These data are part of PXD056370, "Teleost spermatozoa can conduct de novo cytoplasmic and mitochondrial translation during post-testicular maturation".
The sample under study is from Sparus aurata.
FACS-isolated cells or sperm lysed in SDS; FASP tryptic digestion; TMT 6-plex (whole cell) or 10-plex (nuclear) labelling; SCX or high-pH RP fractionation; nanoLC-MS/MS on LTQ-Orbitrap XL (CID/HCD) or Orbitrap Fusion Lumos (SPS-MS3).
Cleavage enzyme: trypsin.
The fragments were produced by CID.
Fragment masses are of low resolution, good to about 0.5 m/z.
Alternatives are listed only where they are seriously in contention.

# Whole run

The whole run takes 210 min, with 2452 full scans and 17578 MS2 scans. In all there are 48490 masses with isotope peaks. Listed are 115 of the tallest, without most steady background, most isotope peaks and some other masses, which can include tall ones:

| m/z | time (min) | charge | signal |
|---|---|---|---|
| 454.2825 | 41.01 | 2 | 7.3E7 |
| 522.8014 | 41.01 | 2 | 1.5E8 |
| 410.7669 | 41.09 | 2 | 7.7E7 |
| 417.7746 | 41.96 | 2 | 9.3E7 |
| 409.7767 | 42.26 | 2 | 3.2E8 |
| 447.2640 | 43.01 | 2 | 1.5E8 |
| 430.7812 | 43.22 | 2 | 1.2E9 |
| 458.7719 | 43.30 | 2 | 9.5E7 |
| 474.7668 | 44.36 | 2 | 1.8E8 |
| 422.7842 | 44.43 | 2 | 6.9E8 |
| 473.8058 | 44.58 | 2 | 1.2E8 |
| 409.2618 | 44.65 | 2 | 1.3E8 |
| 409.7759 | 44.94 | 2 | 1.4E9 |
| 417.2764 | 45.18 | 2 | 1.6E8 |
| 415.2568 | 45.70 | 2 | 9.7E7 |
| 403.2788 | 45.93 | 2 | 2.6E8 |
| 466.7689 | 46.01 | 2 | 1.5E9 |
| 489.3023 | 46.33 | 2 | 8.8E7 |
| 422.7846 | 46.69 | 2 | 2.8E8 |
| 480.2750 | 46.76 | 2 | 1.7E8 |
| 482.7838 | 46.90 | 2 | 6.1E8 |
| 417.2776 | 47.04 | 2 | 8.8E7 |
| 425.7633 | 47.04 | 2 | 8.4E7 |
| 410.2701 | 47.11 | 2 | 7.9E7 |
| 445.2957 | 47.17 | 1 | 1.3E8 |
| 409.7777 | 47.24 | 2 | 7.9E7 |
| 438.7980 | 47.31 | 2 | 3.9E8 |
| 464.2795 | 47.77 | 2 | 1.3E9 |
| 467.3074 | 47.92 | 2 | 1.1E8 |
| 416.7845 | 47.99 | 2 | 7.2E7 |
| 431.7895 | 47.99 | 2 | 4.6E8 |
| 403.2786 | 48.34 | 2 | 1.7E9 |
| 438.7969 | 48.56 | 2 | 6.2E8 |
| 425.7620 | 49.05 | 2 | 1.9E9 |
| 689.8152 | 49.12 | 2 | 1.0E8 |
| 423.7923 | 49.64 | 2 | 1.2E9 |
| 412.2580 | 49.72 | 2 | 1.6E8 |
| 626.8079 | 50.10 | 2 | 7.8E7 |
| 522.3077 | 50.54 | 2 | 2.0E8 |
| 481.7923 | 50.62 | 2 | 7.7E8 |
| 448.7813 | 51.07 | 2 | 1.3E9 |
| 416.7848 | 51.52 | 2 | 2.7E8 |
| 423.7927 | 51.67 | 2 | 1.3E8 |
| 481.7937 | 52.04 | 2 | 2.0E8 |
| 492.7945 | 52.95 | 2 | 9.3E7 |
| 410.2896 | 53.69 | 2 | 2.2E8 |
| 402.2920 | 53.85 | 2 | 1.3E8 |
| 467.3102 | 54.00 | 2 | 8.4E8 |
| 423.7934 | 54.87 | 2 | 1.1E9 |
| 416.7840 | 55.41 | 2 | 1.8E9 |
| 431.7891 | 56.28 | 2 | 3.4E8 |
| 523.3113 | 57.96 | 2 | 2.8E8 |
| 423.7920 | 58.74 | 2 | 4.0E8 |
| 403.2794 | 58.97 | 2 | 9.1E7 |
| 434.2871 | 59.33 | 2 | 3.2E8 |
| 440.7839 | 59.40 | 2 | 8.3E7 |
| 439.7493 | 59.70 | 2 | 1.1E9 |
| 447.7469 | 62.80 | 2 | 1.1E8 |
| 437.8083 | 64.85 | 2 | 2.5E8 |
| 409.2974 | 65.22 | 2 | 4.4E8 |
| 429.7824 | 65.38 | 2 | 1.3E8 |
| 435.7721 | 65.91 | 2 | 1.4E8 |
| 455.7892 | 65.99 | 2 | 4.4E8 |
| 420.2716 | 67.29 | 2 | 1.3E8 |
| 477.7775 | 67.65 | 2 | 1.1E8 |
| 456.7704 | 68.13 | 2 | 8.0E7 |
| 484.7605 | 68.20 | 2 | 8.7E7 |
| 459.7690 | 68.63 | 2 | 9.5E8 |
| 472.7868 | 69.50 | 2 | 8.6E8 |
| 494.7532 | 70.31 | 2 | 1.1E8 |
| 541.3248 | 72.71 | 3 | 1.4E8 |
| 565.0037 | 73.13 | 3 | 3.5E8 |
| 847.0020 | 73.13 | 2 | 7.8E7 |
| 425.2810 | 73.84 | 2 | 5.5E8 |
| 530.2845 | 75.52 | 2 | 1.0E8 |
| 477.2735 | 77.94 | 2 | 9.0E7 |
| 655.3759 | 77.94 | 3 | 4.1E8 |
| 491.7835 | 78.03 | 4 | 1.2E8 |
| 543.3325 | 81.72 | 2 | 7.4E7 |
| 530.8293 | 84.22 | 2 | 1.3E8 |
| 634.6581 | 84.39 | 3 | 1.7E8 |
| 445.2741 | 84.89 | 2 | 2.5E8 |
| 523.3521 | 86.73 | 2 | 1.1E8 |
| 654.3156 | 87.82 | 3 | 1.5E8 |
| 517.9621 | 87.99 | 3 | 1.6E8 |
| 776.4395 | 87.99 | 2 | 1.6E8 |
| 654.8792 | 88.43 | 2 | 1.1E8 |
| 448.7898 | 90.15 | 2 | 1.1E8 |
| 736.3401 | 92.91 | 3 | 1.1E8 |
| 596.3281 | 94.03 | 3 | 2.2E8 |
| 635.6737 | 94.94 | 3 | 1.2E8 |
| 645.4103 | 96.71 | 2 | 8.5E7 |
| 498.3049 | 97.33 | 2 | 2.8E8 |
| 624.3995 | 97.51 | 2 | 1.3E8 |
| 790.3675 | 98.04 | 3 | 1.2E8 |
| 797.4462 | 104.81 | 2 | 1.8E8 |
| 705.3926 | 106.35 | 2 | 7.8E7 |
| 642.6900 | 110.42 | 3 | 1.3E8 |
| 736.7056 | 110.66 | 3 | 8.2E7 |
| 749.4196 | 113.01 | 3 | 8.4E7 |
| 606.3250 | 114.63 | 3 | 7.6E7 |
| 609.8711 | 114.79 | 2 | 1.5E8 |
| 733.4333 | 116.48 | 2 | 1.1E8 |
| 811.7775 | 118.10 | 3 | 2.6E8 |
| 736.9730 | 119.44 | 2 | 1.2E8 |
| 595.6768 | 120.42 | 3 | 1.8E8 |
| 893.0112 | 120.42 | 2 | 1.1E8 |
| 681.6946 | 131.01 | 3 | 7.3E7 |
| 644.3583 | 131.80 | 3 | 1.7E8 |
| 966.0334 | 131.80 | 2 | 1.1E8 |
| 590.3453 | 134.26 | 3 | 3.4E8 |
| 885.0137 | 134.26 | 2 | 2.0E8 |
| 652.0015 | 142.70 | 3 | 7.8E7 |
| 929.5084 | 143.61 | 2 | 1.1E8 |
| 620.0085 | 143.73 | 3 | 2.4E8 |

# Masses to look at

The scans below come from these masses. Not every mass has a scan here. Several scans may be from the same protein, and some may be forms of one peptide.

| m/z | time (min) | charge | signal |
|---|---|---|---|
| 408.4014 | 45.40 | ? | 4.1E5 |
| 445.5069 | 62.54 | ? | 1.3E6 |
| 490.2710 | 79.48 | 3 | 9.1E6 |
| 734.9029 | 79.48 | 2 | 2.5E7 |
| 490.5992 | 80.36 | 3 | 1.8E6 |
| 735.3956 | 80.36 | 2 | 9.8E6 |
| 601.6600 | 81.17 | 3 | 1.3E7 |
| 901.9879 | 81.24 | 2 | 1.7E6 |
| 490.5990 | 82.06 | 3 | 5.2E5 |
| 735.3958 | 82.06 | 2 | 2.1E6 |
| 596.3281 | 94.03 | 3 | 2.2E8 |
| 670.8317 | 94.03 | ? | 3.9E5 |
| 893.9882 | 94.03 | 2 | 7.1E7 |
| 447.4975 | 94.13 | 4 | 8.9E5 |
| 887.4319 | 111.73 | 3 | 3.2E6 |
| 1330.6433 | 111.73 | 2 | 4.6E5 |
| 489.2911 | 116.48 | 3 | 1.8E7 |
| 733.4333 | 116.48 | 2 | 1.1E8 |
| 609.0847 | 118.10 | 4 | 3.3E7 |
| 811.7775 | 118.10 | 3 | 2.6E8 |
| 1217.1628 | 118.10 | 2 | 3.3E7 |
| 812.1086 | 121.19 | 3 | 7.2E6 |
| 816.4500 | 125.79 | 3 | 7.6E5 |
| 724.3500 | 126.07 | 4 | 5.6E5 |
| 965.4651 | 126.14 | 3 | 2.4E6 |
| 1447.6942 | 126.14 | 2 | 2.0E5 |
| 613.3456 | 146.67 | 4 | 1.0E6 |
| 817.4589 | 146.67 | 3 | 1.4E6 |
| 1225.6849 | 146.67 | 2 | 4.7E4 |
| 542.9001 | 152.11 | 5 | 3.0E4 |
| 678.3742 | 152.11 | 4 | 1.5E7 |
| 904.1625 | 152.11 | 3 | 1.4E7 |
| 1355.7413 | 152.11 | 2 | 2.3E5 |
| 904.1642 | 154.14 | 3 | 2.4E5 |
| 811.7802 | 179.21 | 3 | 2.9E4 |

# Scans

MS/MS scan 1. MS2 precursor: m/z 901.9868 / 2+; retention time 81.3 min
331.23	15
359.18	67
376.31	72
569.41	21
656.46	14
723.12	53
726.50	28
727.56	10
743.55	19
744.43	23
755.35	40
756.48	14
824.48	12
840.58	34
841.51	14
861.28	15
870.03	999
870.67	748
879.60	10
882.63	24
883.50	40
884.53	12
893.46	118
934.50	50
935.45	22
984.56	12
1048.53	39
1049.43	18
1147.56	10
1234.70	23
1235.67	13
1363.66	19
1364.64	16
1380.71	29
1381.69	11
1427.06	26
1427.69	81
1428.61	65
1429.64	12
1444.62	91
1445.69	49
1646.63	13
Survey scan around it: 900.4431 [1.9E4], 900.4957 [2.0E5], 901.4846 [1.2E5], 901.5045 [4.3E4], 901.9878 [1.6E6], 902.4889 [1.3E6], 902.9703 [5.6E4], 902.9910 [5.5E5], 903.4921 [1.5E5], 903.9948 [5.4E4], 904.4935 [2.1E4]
Rank 1: [TMT6plex]-EPISVNPAQM[Oxidation]DK[TMT6plex]
Match probability: 98%
Other contenders: none in contention
Explained peaks: y11 (1444.62), b11 (1427.69), y1 (376.31), b1 (359.18), b11 isotope (1428.61), y11^2+ (723.12), y6 (934.50), y11 isotope (1445.69), b5 (755.35), y7 (1048.53), y9 (1234.70), y6 isotope (935.45), b3 (569.41), y7 isotope (1049.43), a1 (331.23), b5 isotope (756.48), y9 isotope (1235.67)

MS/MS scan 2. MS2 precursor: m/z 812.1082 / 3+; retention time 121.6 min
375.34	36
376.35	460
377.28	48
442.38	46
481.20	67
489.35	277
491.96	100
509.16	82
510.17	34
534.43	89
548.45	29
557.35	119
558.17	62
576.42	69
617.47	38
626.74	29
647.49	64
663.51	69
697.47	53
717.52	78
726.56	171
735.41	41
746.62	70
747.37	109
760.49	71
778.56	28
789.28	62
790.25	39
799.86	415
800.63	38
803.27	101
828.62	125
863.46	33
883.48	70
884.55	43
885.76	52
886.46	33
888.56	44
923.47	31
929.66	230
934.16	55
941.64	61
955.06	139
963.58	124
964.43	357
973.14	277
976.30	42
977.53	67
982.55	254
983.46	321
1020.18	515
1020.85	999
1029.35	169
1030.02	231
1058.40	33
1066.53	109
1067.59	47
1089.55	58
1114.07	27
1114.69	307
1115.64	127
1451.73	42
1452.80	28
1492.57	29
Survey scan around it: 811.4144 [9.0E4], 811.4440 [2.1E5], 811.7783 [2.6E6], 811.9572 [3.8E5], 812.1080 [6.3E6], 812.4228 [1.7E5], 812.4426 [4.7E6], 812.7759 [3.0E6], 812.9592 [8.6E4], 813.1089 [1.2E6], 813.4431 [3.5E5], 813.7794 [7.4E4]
Rank 1: [TMT6plex]-QSPIDIVPNEAVYDSSLK[TMT6plex] selected as M+1
Match probability: 70%
Other contenders: [TMT6plex]-QSPIDIVPN[Deamidated]EAVYDSSLK[TMT6plex] - 10%; [TMT6plex]-Q[Deamidated]SPIDIVPNEAVYDSSLK[TMT6plex] - 5%
Explained peaks, taking the likeliest candidate: b17-H2O^2+ (1020.85), y1 (376.35), b16-H2O^2+ or b7-H2O (964.43), b16^2+ (973.14), y2 (489.35), b7 (982.55), b15^2+ (929.66), y11^2+ (726.56), b17^2+ or y17-H2O^2+ (1029.35), b13^2+ (828.62), b12^2+ (747.37), b7^2+ (491.96), y5-H2O (760.49), b6 (883.48), y3 (576.42), y4 (663.51), y6 (941.64), b11^2+ (697.47), y1 isotope (377.28), b6 isotope (884.55), y11 (1451.73), y6-H2O (923.47), y11 isotope (1452.80), y5 (778.56)

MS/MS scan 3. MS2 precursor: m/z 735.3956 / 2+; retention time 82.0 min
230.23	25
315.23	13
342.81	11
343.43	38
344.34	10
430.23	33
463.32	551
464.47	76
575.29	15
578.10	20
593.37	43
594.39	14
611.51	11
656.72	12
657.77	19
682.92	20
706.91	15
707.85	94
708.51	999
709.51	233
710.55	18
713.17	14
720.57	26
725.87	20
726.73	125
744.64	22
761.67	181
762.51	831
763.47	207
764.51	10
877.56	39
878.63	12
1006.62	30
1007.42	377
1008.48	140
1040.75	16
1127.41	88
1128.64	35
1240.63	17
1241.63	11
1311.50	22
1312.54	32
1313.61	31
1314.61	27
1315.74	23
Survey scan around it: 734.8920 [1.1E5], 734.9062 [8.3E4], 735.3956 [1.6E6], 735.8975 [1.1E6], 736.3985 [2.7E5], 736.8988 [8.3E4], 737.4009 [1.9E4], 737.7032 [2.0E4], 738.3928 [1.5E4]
Rank 1: [TMT6plex]-LSYDPSN[Deamidated]SK[TMT6plex]
Match probability: 99%
Other contenders: none in contention
Explained peaks: b4 (708.51), y5 (762.51), y2 (463.32), b7 (1007.42), b4 isotope (709.51), y5 isotope (763.47), b7 isotope (1008.48), p-H2O^2+ (726.73), y8 (1127.41), y2 isotope (464.47), b3 (593.37), y6 (877.56), b1 (343.43), b2 (430.23), b3 isotope (594.39), y6 isotope (878.63)

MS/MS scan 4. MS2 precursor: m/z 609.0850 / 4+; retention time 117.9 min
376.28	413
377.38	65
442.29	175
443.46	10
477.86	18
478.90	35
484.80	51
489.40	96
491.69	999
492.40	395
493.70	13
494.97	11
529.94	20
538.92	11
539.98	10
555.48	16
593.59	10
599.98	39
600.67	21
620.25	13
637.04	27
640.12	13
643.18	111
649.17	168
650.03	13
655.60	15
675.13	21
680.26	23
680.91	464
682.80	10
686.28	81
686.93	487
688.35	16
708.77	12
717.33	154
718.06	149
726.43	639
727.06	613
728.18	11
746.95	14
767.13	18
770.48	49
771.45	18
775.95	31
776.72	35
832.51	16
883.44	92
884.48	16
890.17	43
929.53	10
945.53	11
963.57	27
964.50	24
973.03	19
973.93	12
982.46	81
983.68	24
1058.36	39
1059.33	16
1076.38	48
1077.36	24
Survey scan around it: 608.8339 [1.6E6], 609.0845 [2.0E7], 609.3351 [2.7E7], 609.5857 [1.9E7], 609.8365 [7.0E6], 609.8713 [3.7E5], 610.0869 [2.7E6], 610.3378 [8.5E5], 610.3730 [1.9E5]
Rank 1: [TMT6plex]-QSPIDIVPNEAVYDSSLK[TMT6plex]
Match probability: 90%
Other contenders: none in contention
Explained peaks: y11^2+ (726.43), y1 (376.28), b6^2+ (442.29), y11-H2O^2+ (717.33), y2 (489.40), b6 (883.44), b7 (982.46), y1 isotope (377.38), b5 (770.48), y14^2+ (890.17), y12^2+ (775.95), b5 isotope (771.45), b6 isotope (884.48)

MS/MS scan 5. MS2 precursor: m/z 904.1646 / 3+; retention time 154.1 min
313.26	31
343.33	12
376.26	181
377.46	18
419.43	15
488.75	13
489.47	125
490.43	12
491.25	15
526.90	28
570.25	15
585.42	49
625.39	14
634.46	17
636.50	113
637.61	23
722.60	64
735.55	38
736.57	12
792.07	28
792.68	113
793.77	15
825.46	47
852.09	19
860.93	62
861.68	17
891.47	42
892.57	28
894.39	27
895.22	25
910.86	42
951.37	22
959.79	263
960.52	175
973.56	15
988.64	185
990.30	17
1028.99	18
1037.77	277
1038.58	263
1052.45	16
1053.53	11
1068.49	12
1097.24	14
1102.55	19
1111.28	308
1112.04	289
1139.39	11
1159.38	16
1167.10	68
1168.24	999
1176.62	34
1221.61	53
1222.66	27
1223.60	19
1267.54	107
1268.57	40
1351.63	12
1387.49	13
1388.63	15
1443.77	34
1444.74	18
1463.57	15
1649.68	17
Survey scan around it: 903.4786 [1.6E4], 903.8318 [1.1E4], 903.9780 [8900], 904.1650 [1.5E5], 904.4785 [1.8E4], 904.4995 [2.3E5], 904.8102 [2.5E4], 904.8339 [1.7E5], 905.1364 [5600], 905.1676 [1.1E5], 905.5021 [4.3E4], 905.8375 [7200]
Rank 1: [TMT6plex]-YPSFGEAASQPDGLAVVGVFLK[TMT6plex]
Match probability: 99%
Other contenders: none in contention
Explained peaks: b21^2+ (1168.24), y20^2+ (1111.28), b19^2+ (1037.77), b17^2+ (959.79), b18^2+ (988.64), y1 (376.26), y2 (489.47), y3 (636.50), y5 (792.68), b10 (1267.54), y12^2+ (722.60), b15^2+ (860.93), b14^2+ (825.46), b16^2+ (910.86), y6 (891.47), b10 isotope (1268.57), y4 (735.55), y12 (1443.77), b8^2+ (526.90), y3 isotope (637.61), y12 isotope (1444.74), y5 isotope (793.77), y4 isotope (736.57)

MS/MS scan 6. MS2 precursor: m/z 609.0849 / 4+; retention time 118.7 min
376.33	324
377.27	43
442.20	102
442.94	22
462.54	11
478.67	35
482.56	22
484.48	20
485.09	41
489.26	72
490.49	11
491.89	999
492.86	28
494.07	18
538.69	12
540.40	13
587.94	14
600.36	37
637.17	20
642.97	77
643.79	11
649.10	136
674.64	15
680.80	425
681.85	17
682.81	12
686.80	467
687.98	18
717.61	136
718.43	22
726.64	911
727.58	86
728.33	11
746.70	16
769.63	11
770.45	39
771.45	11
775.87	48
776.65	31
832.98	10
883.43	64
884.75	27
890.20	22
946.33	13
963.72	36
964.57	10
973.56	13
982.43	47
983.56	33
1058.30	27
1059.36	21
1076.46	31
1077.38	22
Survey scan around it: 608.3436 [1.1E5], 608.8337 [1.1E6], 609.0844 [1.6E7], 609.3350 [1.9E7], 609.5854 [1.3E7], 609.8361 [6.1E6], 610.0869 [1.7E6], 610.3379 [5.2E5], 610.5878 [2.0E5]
Same precursor as scan 4. Recurring here: scan 4's b6, b6^2+, b7, y1, y2, y11^2+, y12^2+ and y14^2+.
Rank 1: [TMT6plex]-QSPIDIVPNEAVYDSSLK[TMT6plex]
Match probability: 90%
Other contenders: none in contention
Explained peaks: b7^2+ (491.89), y11^2+ (726.64), y1 (376.33), y11-H2O^2+ (717.61), b6^2+ (442.20), y2 (489.26), b6 (883.43), y12^2+ (775.87), b7 (982.43), y1 isotope (377.27), b5 (770.45), b7 isotope (983.56), y14^2+ (890.20), b5 isotope (771.45)

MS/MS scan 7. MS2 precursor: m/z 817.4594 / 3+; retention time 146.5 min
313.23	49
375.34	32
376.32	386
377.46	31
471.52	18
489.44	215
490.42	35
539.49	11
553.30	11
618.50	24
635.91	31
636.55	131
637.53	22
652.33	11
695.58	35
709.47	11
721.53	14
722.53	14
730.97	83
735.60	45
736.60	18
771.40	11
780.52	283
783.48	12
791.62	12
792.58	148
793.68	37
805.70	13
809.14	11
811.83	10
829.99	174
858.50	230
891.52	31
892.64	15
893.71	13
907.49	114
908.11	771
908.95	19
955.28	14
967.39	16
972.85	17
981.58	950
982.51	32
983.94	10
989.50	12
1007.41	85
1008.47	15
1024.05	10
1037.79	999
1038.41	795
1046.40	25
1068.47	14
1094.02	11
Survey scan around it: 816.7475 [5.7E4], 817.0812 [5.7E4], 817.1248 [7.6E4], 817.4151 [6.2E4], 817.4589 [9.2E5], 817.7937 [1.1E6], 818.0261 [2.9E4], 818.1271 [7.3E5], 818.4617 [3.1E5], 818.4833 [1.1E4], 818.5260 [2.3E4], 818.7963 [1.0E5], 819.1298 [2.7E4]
Compared with scan 5, this peptide measures about 260.12 Da lighter. Shared peaks include scan 5's y1, y2, y3, y4, y5 and y6. Moved by the same mass, divided by the ion's charge: that scan's b10 to 1007.41 (b8 here), b14^2+ to 695.58 (b12^2+ here), b15^2+ to 730.97 (b13^2+ here), b16^2+ to 780.52 (b14^2+ here), b18^2+ to 858.50 (b16^2+ here).
Rank 1: [TMT6plex]-SFGEAASQPDGLAVVGVFLK[TMT6plex]
Match probability: 90%
Other contenders: none in contention
Explained peaks: b19^2+ (1037.79), b18^2+ (981.58), b17^2+ (908.11), y1 (376.32), b14^2+ (780.52), b16^2+ (858.50), y2 (489.44), b15^2+ or y14^2+ (829.99), y5 (792.58), y3 (636.55), b8 (1007.41), b13^2+ (730.97), y4 (735.60), y5 isotope (793.68), y2 isotope (490.42), b12^2+ (695.58), y1 isotope (377.46), y6 (891.52), y3-H2O (618.50), y3 isotope (637.53), y4 isotope (736.60), y6 isotope (892.64), b8 isotope (1008.47)

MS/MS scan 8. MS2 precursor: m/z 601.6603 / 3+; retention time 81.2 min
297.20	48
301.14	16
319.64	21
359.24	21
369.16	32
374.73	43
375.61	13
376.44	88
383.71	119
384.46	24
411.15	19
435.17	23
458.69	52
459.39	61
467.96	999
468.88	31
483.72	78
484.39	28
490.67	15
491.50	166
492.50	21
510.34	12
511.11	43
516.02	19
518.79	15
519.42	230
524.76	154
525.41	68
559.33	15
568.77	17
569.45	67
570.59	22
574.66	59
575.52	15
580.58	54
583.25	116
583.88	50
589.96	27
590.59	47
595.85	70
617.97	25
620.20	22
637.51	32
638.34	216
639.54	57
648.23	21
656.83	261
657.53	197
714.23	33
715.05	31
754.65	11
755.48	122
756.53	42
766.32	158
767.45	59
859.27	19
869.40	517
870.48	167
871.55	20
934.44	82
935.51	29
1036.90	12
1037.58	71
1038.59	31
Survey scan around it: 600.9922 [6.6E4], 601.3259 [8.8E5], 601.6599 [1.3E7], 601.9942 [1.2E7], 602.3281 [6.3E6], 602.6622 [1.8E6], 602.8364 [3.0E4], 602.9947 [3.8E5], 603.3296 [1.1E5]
The same neutral mass as scan 1, in a different charge state and at about the same time. The peaks in common include that scan's b3, b5, y1 and y6.
Rank 1: [TMT6plex]-EPISVNPAQM[Oxidation]DK[TMT6plex]
Match probability: 99%
Other contenders: none in contention
Explained peaks: y6^2+ (467.96), b6 (869.40), b10^2+ (656.83), b8^2+ (519.42), y3 (638.34), b6 isotope (870.48), y2 (491.50), y4 (766.32), y7^2+ (524.76), b5 (755.48), y4^2+ (383.71), b9^2+ (583.25), y1 (376.44), y6 (934.44), b8 (1037.58), b3 (569.45), y4 isotope (767.45), y3 isotope (639.54), b5 isotope (756.53), b8 isotope (1038.59), y6 isotope (935.51), y9^2+ (617.97), b3 isotope (570.59), y2 isotope (492.50)

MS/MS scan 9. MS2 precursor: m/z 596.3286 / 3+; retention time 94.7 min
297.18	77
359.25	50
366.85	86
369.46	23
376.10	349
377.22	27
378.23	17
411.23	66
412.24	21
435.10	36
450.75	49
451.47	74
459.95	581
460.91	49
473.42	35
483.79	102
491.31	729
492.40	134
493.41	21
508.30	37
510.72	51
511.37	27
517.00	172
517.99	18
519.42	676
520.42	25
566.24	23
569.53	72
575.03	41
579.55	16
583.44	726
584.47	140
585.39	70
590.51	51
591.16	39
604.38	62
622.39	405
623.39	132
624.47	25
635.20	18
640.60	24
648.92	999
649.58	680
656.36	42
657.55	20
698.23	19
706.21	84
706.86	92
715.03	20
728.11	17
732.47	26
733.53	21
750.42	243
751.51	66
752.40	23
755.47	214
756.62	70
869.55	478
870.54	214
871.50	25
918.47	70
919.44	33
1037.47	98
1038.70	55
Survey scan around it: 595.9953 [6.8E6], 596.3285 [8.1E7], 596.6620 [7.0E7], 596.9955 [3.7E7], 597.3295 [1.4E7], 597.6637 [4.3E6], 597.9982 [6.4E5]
Compared with scan 8, the neutral mass is about 16.00 Da lighter. Shared peaks include scan 8's b5, b6, b8, b8^2+, b9^2+ and y2. Shifted by that mass, divided by the ion's charge: that scan's b10^2+ to 648.92, y3 to 622.39, y4 to 750.42, y6 to 918.47, y6^2+ to 459.95.
Rank 1: [TMT6plex]-EPISVNPAQMDK[TMT6plex]
Match probability: 99%
Other contenders: none in contention
Explained peaks: b10^2+ (648.92), y2 (491.31), b9^2+ (583.44), b8^2+ (519.42), y6^2+ (459.95), b6 (869.55), y3 (622.39), y1 or y4^2+ (376.10), y4 (750.42), b6 isotope (870.54), b5 (755.47), y7^2+ (517.00), y2 isotope (492.40), y3 isotope (623.39), b7^2+ (483.79), b8 (1037.47), b11^2+ (706.86), b5 isotope (756.62), y6 (918.47), y5^2+ (411.23), y4 isotope (751.51), y3-H2O (604.38), b4 (656.36), y6 isotope (919.44), y4-H2O (732.47), y8^2+ (566.24), b4 isotope (657.55)

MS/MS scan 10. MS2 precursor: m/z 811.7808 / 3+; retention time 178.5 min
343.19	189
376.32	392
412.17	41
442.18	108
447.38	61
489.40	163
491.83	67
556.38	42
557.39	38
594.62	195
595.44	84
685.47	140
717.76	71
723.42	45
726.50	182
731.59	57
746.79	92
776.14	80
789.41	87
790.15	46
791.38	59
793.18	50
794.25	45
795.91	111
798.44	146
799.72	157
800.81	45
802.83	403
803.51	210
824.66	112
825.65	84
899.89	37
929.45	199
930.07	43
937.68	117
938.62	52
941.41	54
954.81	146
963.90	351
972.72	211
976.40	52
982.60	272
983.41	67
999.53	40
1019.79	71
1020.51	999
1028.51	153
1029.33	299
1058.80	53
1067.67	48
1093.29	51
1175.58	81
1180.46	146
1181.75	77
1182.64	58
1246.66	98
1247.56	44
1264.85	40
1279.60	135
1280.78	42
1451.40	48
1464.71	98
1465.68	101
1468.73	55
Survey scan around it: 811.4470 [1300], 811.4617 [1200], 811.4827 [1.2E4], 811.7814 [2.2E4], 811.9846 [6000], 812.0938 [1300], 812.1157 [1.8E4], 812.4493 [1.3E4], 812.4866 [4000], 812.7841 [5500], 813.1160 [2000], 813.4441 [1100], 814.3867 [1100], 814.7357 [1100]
The same neutral mass as scan 4, at another charge, but 61 min later. The peaks in common include scan 4's b7, y1, y2, y11^2+ and y12^2+.
Rank 1: [TMT6plex]-QSPIDIVPNEAVYDSSLK[TMT6plex]
Match probability: 90%
Other contenders: none in contention
Explained peaks: b17-H2O^2+ (1020.51), y1 (376.32), b16-H2O^2+ (963.90), b7 (982.60), b15^2+ (929.45), y11^2+ (726.50), y2 (489.40), y15-H2O^2+ (937.68), b12^2+ (746.79), y12^2+ (776.14), b7 isotope (983.41), y6 (941.41), y8^2+ (556.38)

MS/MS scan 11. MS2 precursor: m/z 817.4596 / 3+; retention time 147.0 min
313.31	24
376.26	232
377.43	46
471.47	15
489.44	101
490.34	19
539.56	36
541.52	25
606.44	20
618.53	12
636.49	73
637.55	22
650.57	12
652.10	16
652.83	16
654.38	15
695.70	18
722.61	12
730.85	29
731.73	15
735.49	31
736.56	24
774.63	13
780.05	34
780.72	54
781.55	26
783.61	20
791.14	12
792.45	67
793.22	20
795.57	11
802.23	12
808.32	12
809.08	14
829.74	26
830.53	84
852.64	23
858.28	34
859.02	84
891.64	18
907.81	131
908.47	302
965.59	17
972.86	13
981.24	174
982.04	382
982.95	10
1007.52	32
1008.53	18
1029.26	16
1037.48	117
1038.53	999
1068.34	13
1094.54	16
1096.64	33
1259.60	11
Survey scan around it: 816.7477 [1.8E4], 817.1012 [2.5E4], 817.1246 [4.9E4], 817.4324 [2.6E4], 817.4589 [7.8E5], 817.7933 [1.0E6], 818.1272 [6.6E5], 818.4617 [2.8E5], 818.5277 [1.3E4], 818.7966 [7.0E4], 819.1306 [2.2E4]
Same precursor as scan 7 and at about the same time. Recurring here: that scan's b8, b13^2+, b17^2+, b18^2+, y1, y2, y3 and y4.
Rank 1: [TMT6plex]-SFGEAASQPDGLAVVGVFLK[TMT6plex]
Match probability: 90%
Other contenders: none in contention
Explained peaks: b19^2+ (1038.53), b17^2+ (908.47), y1 (376.26), b18^2+ (981.24), y2 (489.44), y3 (636.49), y1 isotope (377.43), b8 (1007.52), y4 (735.49), b13^2+ (730.85), y3 isotope (637.55), y2 isotope (490.34), b8 isotope (1008.53)

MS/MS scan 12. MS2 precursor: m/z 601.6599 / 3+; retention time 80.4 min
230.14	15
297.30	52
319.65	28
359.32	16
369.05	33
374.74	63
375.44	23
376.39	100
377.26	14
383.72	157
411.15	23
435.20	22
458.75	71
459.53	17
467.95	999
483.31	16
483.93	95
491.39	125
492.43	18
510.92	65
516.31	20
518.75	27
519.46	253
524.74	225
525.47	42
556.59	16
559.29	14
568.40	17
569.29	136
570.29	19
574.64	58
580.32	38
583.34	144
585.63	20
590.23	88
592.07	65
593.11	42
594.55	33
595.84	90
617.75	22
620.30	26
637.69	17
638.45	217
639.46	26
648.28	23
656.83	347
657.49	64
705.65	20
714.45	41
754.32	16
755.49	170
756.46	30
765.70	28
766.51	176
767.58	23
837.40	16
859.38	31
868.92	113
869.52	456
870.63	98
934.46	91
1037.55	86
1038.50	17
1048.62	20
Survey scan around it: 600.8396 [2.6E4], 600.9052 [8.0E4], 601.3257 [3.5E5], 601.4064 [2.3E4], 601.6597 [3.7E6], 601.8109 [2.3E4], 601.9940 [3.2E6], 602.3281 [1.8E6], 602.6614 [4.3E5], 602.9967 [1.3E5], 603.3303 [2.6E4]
The same neutral mass as scan 1, at another charge. The peaks in common include scan 1's b3, b5, y1, y6 and y7.
Rank 1: [TMT6plex]-EPISVNPAQM[Oxidation]DK[TMT6plex]
Match probability: 99%
Other contenders: none in contention
Explained peaks: y6^2+ (467.95), b6 (869.52), b10^2+ (656.83), b8^2+ (519.46), y7^2+ (524.74), y3 (638.45), y4 (766.51), b5 (755.49), y4^2+ (383.72), b9^2+ (583.34), b3 (569.29), y2 (491.39), y1 (376.39), b6 isotope (870.63), b7^2+ (483.93), y6 (934.46), p-H2O^3+ (595.84), b8 (1037.55), b5 isotope (756.46), y3-H2O (620.30), y3 isotope (639.46), y4 isotope (767.58), y7 (1048.62), b3 isotope (570.29), y2 isotope (492.43), b8 isotope (1038.50), y1 isotope (377.26)

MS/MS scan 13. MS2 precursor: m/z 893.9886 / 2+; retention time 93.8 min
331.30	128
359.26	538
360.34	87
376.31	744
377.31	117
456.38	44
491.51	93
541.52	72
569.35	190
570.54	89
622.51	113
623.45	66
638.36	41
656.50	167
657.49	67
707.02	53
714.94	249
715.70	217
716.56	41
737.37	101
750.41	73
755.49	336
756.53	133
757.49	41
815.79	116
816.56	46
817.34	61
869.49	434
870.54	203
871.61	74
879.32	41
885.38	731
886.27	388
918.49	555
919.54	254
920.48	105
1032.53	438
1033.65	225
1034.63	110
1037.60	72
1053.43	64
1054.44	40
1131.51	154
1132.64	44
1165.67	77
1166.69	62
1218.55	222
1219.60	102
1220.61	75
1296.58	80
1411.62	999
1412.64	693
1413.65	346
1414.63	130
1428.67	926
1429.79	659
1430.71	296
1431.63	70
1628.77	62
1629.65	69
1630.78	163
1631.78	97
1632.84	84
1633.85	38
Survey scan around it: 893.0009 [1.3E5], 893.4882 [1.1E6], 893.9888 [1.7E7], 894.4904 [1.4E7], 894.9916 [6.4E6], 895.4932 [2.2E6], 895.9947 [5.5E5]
The same neutral mass as scan 9, at another charge. Shared peaks include scan 9's b4, b5, b6, b8, y3, y4 and y6.
Rank 1: [TMT6plex]-EPISVNPAQMDK[TMT6plex]
Match probability: 99%
Other contenders: none in contention
Explained peaks: b11 (1411.62), y11 (1428.67), y1 (376.31), p-H2O^2+ (885.38), b11 isotope (1412.64), y11 isotope (1429.79), y6 (918.49), b1 (359.26), y7 (1032.53), b6 (869.49), b5 (755.49), y6 isotope (919.54), y11^2+ (714.94), y7 isotope (1033.65), y9 (1218.55), b6 isotope (870.54), b3 (569.35), b4 (656.50), y8 (1131.51), b5 isotope (756.53), a1 (331.30), y1 isotope (377.31), y3 (622.51), y9 isotope (1219.60), b5-H2O (737.37), b3 isotope (570.54), b1 isotope (360.34), b10 (1296.58), b9 (1165.67), y4 (750.41), b8 (1037.60), b4 isotope (657.49), b9 isotope (1166.69), b2 (456.38), y8 isotope (1132.64), b4-H2O (638.36)

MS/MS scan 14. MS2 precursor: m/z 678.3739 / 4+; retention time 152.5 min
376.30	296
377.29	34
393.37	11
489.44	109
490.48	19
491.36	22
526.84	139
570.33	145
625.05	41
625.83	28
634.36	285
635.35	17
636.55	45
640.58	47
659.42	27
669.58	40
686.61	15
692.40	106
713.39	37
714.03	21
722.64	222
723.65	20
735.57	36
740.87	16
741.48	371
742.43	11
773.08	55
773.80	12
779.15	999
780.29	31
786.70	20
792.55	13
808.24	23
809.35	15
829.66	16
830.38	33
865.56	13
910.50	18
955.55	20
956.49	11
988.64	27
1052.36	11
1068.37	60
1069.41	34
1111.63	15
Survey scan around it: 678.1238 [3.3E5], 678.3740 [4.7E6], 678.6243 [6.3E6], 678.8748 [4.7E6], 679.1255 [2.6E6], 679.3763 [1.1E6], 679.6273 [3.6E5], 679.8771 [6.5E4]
Same neutral mass as scan 5, at another charge, but 2 min earlier. Recurring here: that scan's b8^2+, b18^2+, y1, y2, y3, y4 and y12^2+.
Rank 1: [TMT6plex]-YPSFGEAASQPDGLAVVGVFLK[TMT6plex]
Match probability: 99%
Other contenders: none in contention
Explained peaks: y1 (376.30), b10^2+ (634.36), y12^2+ (722.64), b9^2+ (570.33), b8^2+ (526.84), y2 (489.44), y3 (636.55), y4 (735.57), y1 isotope (377.29), y14^2+ (830.38), b18^2+ (988.64), y13^2+ (786.70)

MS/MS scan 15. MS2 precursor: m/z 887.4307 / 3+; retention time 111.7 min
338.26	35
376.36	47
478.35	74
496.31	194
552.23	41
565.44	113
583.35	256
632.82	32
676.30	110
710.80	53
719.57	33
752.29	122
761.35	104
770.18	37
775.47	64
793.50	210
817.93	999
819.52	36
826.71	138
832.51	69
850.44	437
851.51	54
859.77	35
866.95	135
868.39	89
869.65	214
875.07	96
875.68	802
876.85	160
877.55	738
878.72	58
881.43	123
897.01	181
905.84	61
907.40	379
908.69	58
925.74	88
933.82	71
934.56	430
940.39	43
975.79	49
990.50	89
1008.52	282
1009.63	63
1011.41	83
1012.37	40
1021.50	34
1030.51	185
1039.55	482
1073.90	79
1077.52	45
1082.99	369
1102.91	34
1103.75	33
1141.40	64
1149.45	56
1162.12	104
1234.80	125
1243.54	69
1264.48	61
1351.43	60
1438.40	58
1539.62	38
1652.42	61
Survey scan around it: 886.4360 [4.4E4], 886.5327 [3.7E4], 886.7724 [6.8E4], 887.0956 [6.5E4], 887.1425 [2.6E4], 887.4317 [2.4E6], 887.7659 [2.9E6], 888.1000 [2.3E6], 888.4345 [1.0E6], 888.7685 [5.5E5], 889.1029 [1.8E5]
Rank 1: [TMT6plex]-QVDFVDDTDSSTLTGGPISGTYR
Match probability: 99%
Other contenders: none in contention
Explained peaks: b13-H2O^2+ (817.93), b14^2+ (877.55), b18^2+ (1039.55), y8 (850.44), b16^2+ (934.56), y9 (907.40), b19^2+ (1082.99), y10 (1008.52), y5 (583.35), y7 (793.50), y4 (496.31), b7-H2O or b18-H2O^2+ (1030.51), b15-H2O^2+ (897.01), b13^2+ (826.71), b22-H2O^2+ (1234.80), p-H2O^3+ (881.43), b10^2+ (676.30), b21^2+ (1162.12), b12-H2O^2+ (761.35), b14-H2O^2+ (868.39), y10-H2O (990.50), b16-H2O^2+ (925.74), y4-H2O (478.35), y8-H2O (832.51), b22^2+ (1243.54), y7-H2O (775.47), y10 isotope (1009.63), b9 (1264.48), b8 (1149.45), y8 isotope (851.51), b12 (1539.62), y2 (338.26), b4 (719.57)

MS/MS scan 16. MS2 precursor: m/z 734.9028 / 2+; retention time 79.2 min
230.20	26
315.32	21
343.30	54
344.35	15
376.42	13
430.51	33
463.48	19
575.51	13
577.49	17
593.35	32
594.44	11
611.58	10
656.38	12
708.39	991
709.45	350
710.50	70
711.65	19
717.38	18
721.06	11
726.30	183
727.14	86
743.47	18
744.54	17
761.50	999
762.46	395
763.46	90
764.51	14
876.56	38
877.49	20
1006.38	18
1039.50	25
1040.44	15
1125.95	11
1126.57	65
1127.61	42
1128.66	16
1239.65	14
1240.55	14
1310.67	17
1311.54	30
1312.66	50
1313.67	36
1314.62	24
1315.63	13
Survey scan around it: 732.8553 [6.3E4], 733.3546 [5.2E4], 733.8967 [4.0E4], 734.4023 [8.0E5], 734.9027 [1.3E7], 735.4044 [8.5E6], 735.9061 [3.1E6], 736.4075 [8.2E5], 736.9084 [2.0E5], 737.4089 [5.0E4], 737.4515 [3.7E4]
Relative to scan 3, this peptide measures about 0.99 Da lighter. Shared peaks include scan 3's b1, b3 and b4.
Rank 1: [TMT6plex]-LSYDPSNSK[TMT6plex]
Match probability: 99%
Other contenders: none in contention
Explained peaks: y5 (761.50), b4 (708.39), y5 isotope (762.46), b4 isotope (709.45), y8 (1126.57), b1 (343.30), y8 isotope (1127.61), y6 (876.56), b3 (593.35), y7 (1039.50), a1 (315.32), y6 isotope (877.49), y7 isotope (1040.44), b3 isotope (594.44)

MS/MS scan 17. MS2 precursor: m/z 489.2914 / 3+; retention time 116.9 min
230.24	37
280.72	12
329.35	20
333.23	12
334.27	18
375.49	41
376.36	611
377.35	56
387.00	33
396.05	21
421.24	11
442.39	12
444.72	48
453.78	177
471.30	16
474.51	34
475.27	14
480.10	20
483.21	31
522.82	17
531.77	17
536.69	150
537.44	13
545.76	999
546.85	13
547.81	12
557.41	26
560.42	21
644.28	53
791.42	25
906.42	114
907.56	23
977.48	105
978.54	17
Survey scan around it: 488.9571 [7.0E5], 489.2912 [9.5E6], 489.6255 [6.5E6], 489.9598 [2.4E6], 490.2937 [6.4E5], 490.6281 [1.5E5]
Rank 1: [TMT6plex]-VLDSFDAIK[TMT6plex]
Match probability: 99%
Other contenders: none in contention
Explained peaks: b8^2+ (545.76), y1 (376.36), b6^2+ (453.78), b8-H2O^2+ (536.69), b6 (906.42), b7 (977.48), y1 isotope (377.35), b4 (644.28), b6-H2O^2+ (444.72), b3 (557.41), b5 (791.42), b6 isotope (907.56), y3 (560.42), b7 isotope (978.54)

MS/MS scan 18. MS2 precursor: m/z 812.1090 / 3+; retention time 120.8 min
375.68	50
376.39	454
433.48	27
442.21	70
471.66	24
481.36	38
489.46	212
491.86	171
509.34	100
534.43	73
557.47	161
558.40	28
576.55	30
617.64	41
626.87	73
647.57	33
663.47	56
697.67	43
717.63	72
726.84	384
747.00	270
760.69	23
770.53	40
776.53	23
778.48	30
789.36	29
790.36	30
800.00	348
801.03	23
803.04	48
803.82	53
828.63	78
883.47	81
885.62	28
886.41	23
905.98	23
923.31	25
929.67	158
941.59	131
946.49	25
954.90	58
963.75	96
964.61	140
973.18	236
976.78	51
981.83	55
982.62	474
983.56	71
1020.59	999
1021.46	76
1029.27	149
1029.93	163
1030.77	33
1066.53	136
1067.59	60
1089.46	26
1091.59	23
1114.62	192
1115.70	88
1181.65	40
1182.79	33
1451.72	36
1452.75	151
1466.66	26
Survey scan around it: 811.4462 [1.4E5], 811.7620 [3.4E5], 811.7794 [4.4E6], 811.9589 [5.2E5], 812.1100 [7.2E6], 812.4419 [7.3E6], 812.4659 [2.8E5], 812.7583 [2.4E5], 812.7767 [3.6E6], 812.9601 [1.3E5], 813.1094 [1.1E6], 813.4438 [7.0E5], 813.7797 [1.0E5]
Against scan 10, the neutral mass is about 0.98 Da heavier. Recurring here: that scan's b7, y1, y2, y6, y11^2+ and y12^2+.
Rank 1: [TMT6plex]-QSPIDIVPN[Deamidated]EAVYDSSLK[TMT6plex]
Match probability: 75%
Other contenders: [TMT6plex]-QSPIDIVPNEAVYDSSLK[TMT6plex] selected as M+1 - 15%
A deamidated peptide is hard to tell from a heavier isotope of the unmodified one.
Explained peaks, taking the likeliest candidate: b7 (982.62), y1 (376.39), y11^2+ (726.84), y2 (489.46), b7^2+ (491.86), b17^2+ or y17-H2O^2+ (1029.93), y11 (1452.75), b7-H2O or b16-H2O^2+ (964.61), y6 (941.59), b6 (883.47), b7 isotope (983.56), y4 (663.47), b5 (770.53), y3 (576.55), y5 (778.48), y12^2+ (776.53)

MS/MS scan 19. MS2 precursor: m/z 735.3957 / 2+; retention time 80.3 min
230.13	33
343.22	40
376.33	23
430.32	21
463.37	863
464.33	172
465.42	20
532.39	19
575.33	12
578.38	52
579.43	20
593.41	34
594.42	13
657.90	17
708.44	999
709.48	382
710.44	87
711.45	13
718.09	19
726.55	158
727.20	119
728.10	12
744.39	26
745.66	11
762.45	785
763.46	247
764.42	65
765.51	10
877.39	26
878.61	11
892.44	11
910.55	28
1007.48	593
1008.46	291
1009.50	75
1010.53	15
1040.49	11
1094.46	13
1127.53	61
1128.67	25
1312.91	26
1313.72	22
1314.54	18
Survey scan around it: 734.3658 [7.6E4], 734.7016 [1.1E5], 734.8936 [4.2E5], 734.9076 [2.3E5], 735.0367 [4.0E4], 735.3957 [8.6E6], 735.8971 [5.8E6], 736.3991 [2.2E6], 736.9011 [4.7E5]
Same precursor as scan 3, but 2 min earlier. Shared peaks include scan 3's b2, b3, b4, b7, y2, y5, y6 and y8.
Rank 1: [TMT6plex]-LSYDPSN[Deamidated]SK[TMT6plex]
Match probability: 99%
Other contenders: none in contention
Explained peaks: b4 (708.44), y2 (463.37), y5 (762.45), b7 (1007.48), b4 isotope (709.48), b7 isotope (1008.46), y5 isotope (763.46), y2 isotope (464.33), p-H2O^2+ (726.55), p-NH3^2+ (727.20), y8 (1127.53), y3 (578.38), b1 (343.22), b3 (593.41), y5-H2O (744.39), y6 (877.39), y8 isotope (1128.67), y1 (376.33), b2 (430.32), y3 isotope (579.43), b3 isotope (594.42), b3-H2O (575.33)

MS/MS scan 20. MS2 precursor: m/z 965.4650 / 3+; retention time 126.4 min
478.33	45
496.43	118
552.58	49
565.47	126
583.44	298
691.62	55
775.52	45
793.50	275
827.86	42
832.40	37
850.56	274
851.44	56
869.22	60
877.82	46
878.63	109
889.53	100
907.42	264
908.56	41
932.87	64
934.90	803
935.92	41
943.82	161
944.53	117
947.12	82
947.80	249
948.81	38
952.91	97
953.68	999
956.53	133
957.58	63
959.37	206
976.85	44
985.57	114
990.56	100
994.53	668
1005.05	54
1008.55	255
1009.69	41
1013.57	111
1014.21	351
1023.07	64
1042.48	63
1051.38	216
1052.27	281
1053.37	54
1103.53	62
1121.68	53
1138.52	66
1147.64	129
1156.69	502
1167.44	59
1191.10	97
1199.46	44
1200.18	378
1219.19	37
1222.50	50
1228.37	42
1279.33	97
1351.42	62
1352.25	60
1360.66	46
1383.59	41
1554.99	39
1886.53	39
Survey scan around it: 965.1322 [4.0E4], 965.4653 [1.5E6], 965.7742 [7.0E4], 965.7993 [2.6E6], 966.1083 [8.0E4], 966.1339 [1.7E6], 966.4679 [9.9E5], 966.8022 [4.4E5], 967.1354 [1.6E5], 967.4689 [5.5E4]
Against scan 15, this peptide measures about 234.10 Da heavier. Shared peaks include that scan's y4, y5, y7, y8, y9 and y10. Moved by the same mass, divided by the ion's charge: that scan's b4 to 953.68 (b6 here), b8 to 1383.59 (b10 here), b13^2+ to 943.82 (b15^2+ here), b14^2+ to 994.53 (b16^2+ here), b16^2+ to 1051.38 (b18^2+ here).
Rank 1: [TMT6plex]-SFQVDFVDDTDSSTLTGGPISGTYR
Match probability: 99%
Other contenders: none in contention
Explained peaks: b6 (953.68), b15-H2O^2+ (934.90), b16^2+ (994.53), b20^2+ (1156.69), b21^2+ (1200.18), b17-H2O^2+ (1014.21), y5 (583.44), y7 (793.50), y8 (850.56), y9 (907.42), y10 (1008.55), b18^2+ (1051.38), b15^2+ (943.82), b20-H2O^2+ (1147.64), y5-H2O (565.47), y4 (496.43), b16-H2O^2+ (985.57), b14-H2O^2+ (878.63), y10-H2O (990.56), y9-H2O (889.53), b23^2+ (1279.33), b21-H2O^2+ (1191.10), b17^2+ (1023.07), b18-H2O^2+ (1042.48), y11-H2O (1103.53), y8 isotope (851.44), b4 (691.62), y11 (1121.68), b24^2+ (1360.66), y4-H2O (478.33), y7-H2O (775.52), y9 isotope (908.56), y10 isotope (1009.69), b10 (1383.59), y8-H2O (832.40)

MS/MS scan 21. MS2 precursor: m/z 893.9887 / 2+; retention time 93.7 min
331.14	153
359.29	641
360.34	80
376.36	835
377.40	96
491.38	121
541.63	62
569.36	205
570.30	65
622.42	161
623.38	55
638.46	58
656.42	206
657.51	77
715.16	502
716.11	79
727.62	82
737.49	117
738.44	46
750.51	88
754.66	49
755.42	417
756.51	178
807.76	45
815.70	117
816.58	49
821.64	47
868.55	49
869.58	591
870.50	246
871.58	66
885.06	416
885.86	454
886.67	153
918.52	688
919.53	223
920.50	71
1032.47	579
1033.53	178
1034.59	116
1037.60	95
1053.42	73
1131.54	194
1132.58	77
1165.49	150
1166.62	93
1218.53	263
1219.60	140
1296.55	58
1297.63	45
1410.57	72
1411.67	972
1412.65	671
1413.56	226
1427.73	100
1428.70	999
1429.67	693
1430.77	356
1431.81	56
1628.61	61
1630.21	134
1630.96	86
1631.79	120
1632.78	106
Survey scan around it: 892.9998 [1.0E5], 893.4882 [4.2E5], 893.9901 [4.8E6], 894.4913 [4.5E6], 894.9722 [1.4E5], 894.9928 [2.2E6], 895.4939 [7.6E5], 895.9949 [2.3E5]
Same precursor as scan 13 and at about the same time. Recurring here: scan 13's y3, y4, y6, y7, y8, y9, y11 and y11^2+.
Rank 1: [TMT6plex]-EPISVNPAQMDK[TMT6plex]
Match probability: 99%
Other contenders: none in contention
Explained peaks: y11 (1428.70), b11 (1411.67), y1 (376.36), y11 isotope (1429.67), y6 (918.52), b11 isotope (1412.65), b1 (359.29), b6 (869.58), y7 (1032.47), y11^2+ (715.16), p-NH3^2+ (885.86), b5 (755.42), p-H2O^2+ (885.06), y9 (1218.53), b6 isotope (870.50), y6 isotope (919.53), b4 (656.42), b3 (569.36), y8 (1131.54), b5 isotope (756.51), y7 isotope (1033.53), y3 (622.42), a1 (331.14), b9 (1165.49), y9 isotope (1219.60), y2 (491.38), b5-H2O (737.49), y1 isotope (377.40), b8 (1037.60), b9 isotope (1166.62), y4 (750.51), a5 (727.62), b1 isotope (360.34), b4 isotope (657.51), y8 isotope (1132.58), b3 isotope (570.30), b10 (1296.55), b4-H2O (638.46), y3 isotope (623.38), y5 (821.64), b5-H2O isotope (738.44), b10 isotope (1297.63)

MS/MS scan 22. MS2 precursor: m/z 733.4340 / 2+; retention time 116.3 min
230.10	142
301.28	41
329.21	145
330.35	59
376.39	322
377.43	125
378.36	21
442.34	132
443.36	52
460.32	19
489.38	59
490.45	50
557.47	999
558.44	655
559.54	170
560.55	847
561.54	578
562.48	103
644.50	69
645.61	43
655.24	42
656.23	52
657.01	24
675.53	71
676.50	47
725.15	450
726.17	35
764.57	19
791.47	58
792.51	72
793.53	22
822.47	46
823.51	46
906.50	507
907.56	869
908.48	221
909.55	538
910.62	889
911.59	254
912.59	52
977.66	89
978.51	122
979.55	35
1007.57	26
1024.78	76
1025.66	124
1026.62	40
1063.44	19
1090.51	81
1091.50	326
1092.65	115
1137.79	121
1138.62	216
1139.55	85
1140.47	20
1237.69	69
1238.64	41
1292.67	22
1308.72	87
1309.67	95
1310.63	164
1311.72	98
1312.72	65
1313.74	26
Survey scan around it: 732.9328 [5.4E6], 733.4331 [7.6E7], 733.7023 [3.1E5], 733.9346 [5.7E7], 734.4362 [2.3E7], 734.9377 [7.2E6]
Same neutral mass as scan 17, in a different charge state. Recurring here: scan 17's b3, b4, b5, b6, b7, y1 and y3.
Rank 1: [TMT6plex]-VLDSFDAIK[TMT6plex]
Match probability: 99%
Other contenders: none in contention
Explained peaks: b3 (557.47), y3 (560.55), y6 (909.55), b6 (906.50), y1 (376.39), b1 (329.21), b2 (442.34), y8 (1137.79), b7 (977.66), b8 (1090.51), y7 (1024.78), y4 (675.53), b4 (644.50), y2 (489.38), b5 (791.47), b2 isotope (443.36), y5 (822.47), a1 (301.28), y7-NH3 (1007.57)

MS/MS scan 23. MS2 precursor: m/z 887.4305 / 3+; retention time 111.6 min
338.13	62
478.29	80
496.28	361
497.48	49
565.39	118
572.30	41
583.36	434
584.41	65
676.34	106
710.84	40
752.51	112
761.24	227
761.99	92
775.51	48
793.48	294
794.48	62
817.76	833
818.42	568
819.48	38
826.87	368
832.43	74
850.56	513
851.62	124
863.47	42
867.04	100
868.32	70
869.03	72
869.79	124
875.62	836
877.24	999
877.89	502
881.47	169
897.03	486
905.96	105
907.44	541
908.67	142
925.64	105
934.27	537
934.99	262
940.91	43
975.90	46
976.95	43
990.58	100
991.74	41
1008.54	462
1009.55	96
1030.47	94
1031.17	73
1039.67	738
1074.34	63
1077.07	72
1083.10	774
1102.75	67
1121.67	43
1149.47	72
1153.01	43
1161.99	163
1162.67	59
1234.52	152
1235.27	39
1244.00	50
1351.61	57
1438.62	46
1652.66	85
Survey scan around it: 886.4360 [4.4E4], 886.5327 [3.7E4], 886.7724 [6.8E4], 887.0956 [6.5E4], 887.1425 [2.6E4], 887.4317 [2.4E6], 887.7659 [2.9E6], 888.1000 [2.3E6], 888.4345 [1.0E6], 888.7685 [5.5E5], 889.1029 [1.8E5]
The same precursor as scan 15 and at about the same time. The peaks in common include that scan's b21^2+, y2, y4, y5, y7, y8, y9 and y10.
Rank 1: [TMT6plex]-QVDFVDDTDSSTLTGGPISGTYR
Match probability: 99%
Other contenders: none in contention
Explained peaks: b14^2+ (877.24), b19^2+ (1083.10), b18^2+ (1039.67), b5 (818.42), y9 (907.44), b16^2+ (934.27), y8 (850.56), b15-H2O^2+ (897.03), y10 (1008.54), y5 (583.36), b13^2+ (826.87), y4 (496.28), y7 (793.48), b12-H2O^2+ (761.24), p-H2O^3+ (881.47), b21^2+ (1161.99), b22-H2O^2+ (1234.52), y8 isotope (851.62), y5-H2O (565.39), b10^2+ (676.34), b16-H2O^2+ (925.64), b15^2+ (905.96), y10-H2O (990.58), y10 isotope (1009.55), b7-H2O or b18-H2O^2+ (1030.47), y4-H2O (478.29), y8-H2O (832.43), b8 (1149.47), y5 isotope (584.41), y7 isotope (794.48), y2 (338.13), b10 (1351.61), y7-H2O (775.51), b11 (1438.62), y11 (1121.67), b21-H2O^2+ (1153.01), y10-H2O isotope (991.74), b3 (572.30), b11-H2O^2+ (710.84), b5 isotope (819.48)

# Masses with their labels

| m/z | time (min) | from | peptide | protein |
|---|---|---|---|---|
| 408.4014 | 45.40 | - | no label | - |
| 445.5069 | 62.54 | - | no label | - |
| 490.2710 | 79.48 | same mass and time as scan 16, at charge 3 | [TMT6plex]-LSYDPSNSK[TMT6plex] | cahz |
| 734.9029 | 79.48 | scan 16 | [TMT6plex]-LSYDPSNSK[TMT6plex] | cahz |
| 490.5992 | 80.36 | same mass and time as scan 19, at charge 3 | [TMT6plex]-LSYDPSN[Deamidated]SK[TMT6plex] | cahz |
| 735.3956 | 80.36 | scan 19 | [TMT6plex]-LSYDPSN[Deamidated]SK[TMT6plex] | cahz |
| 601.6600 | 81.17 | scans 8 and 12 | [TMT6plex]-EPISVNPAQM[Oxidation]DK[TMT6plex] | cahz |
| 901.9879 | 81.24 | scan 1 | [TMT6plex]-EPISVNPAQM[Oxidation]DK[TMT6plex] | cahz |
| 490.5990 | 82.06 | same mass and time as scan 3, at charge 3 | [TMT6plex]-LSYDPSN[Deamidated]SK[TMT6plex] | cahz |
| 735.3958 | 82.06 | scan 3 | [TMT6plex]-LSYDPSN[Deamidated]SK[TMT6plex] | cahz |
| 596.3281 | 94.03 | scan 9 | [TMT6plex]-EPISVNPAQMDK[TMT6plex] | cahz |
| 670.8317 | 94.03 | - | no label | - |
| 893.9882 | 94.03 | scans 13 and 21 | [TMT6plex]-EPISVNPAQMDK[TMT6plex] | cahz |
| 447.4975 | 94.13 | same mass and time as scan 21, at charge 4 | [TMT6plex]-EPISVNPAQMDK[TMT6plex] | cahz |
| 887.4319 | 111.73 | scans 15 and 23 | [TMT6plex]-QVDFVDDTDSSTLTGGPISGTYR | cahz |
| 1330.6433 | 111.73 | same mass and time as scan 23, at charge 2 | [TMT6plex]-QVDFVDDTDSSTLTGGPISGTYR | cahz |
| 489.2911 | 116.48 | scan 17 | [TMT6plex]-VLDSFDAIK[TMT6plex] | cahz |
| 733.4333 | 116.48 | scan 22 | [TMT6plex]-VLDSFDAIK[TMT6plex] | cahz |
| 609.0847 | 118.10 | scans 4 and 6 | [TMT6plex]-QSPIDIVPNEAVYDSSLK[TMT6plex] | cahz |
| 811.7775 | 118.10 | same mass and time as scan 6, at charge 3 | [TMT6plex]-QSPIDIVPNEAVYDSSLK[TMT6plex] | cahz |
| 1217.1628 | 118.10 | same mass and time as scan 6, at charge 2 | [TMT6plex]-QSPIDIVPNEAVYDSSLK[TMT6plex] | cahz |
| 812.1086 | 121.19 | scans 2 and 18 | [TMT6plex]-QSPIDIVPN[Deamidated]EAVYDSSLK[TMT6plex] (uncertain) | cahz |
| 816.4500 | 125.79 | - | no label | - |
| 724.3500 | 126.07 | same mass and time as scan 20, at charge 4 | [TMT6plex]-SFQVDFVDDTDSSTLTGGPISGTYR | cahz |
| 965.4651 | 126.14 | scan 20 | [TMT6plex]-SFQVDFVDDTDSSTLTGGPISGTYR | cahz |
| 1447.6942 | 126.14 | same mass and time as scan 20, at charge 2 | [TMT6plex]-SFQVDFVDDTDSSTLTGGPISGTYR | cahz |
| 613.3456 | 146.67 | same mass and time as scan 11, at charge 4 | [TMT6plex]-SFGEAASQPDGLAVVGVFLK[TMT6plex] | cahz |
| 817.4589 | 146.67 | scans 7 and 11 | [TMT6plex]-SFGEAASQPDGLAVVGVFLK[TMT6plex] | cahz |
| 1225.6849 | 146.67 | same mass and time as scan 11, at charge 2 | [TMT6plex]-SFGEAASQPDGLAVVGVFLK[TMT6plex] | cahz |
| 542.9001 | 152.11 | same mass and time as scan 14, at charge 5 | [TMT6plex]-YPSFGEAASQPDGLAVVGVFLK[TMT6plex] | cahz |
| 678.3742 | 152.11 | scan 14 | [TMT6plex]-YPSFGEAASQPDGLAVVGVFLK[TMT6plex] | cahz |
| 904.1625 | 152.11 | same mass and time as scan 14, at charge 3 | [TMT6plex]-YPSFGEAASQPDGLAVVGVFLK[TMT6plex] | cahz |
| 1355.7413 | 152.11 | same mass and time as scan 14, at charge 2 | [TMT6plex]-YPSFGEAASQPDGLAVVGVFLK[TMT6plex] | cahz |
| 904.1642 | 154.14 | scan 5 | [TMT6plex]-YPSFGEAASQPDGLAVVGVFLK[TMT6plex] | cahz |
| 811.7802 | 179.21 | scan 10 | [TMT6plex]-QSPIDIVPNEAVYDSSLK[TMT6plex] | cahz |

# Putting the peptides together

- Scans 1, 2, 3, 4, 5, 6, 7, 8, 9, 10, 11, 12, 13, 14, 15, 16, 17, 18, 19, 20, 21, 22 and 23: 8 peptides of Carbonic anhydrase (cahz, A0A671VMP8). These scans cover residues 28-45, 49-57, 65-89, 127-148, 159-167 and 213-224 of its 273 residues.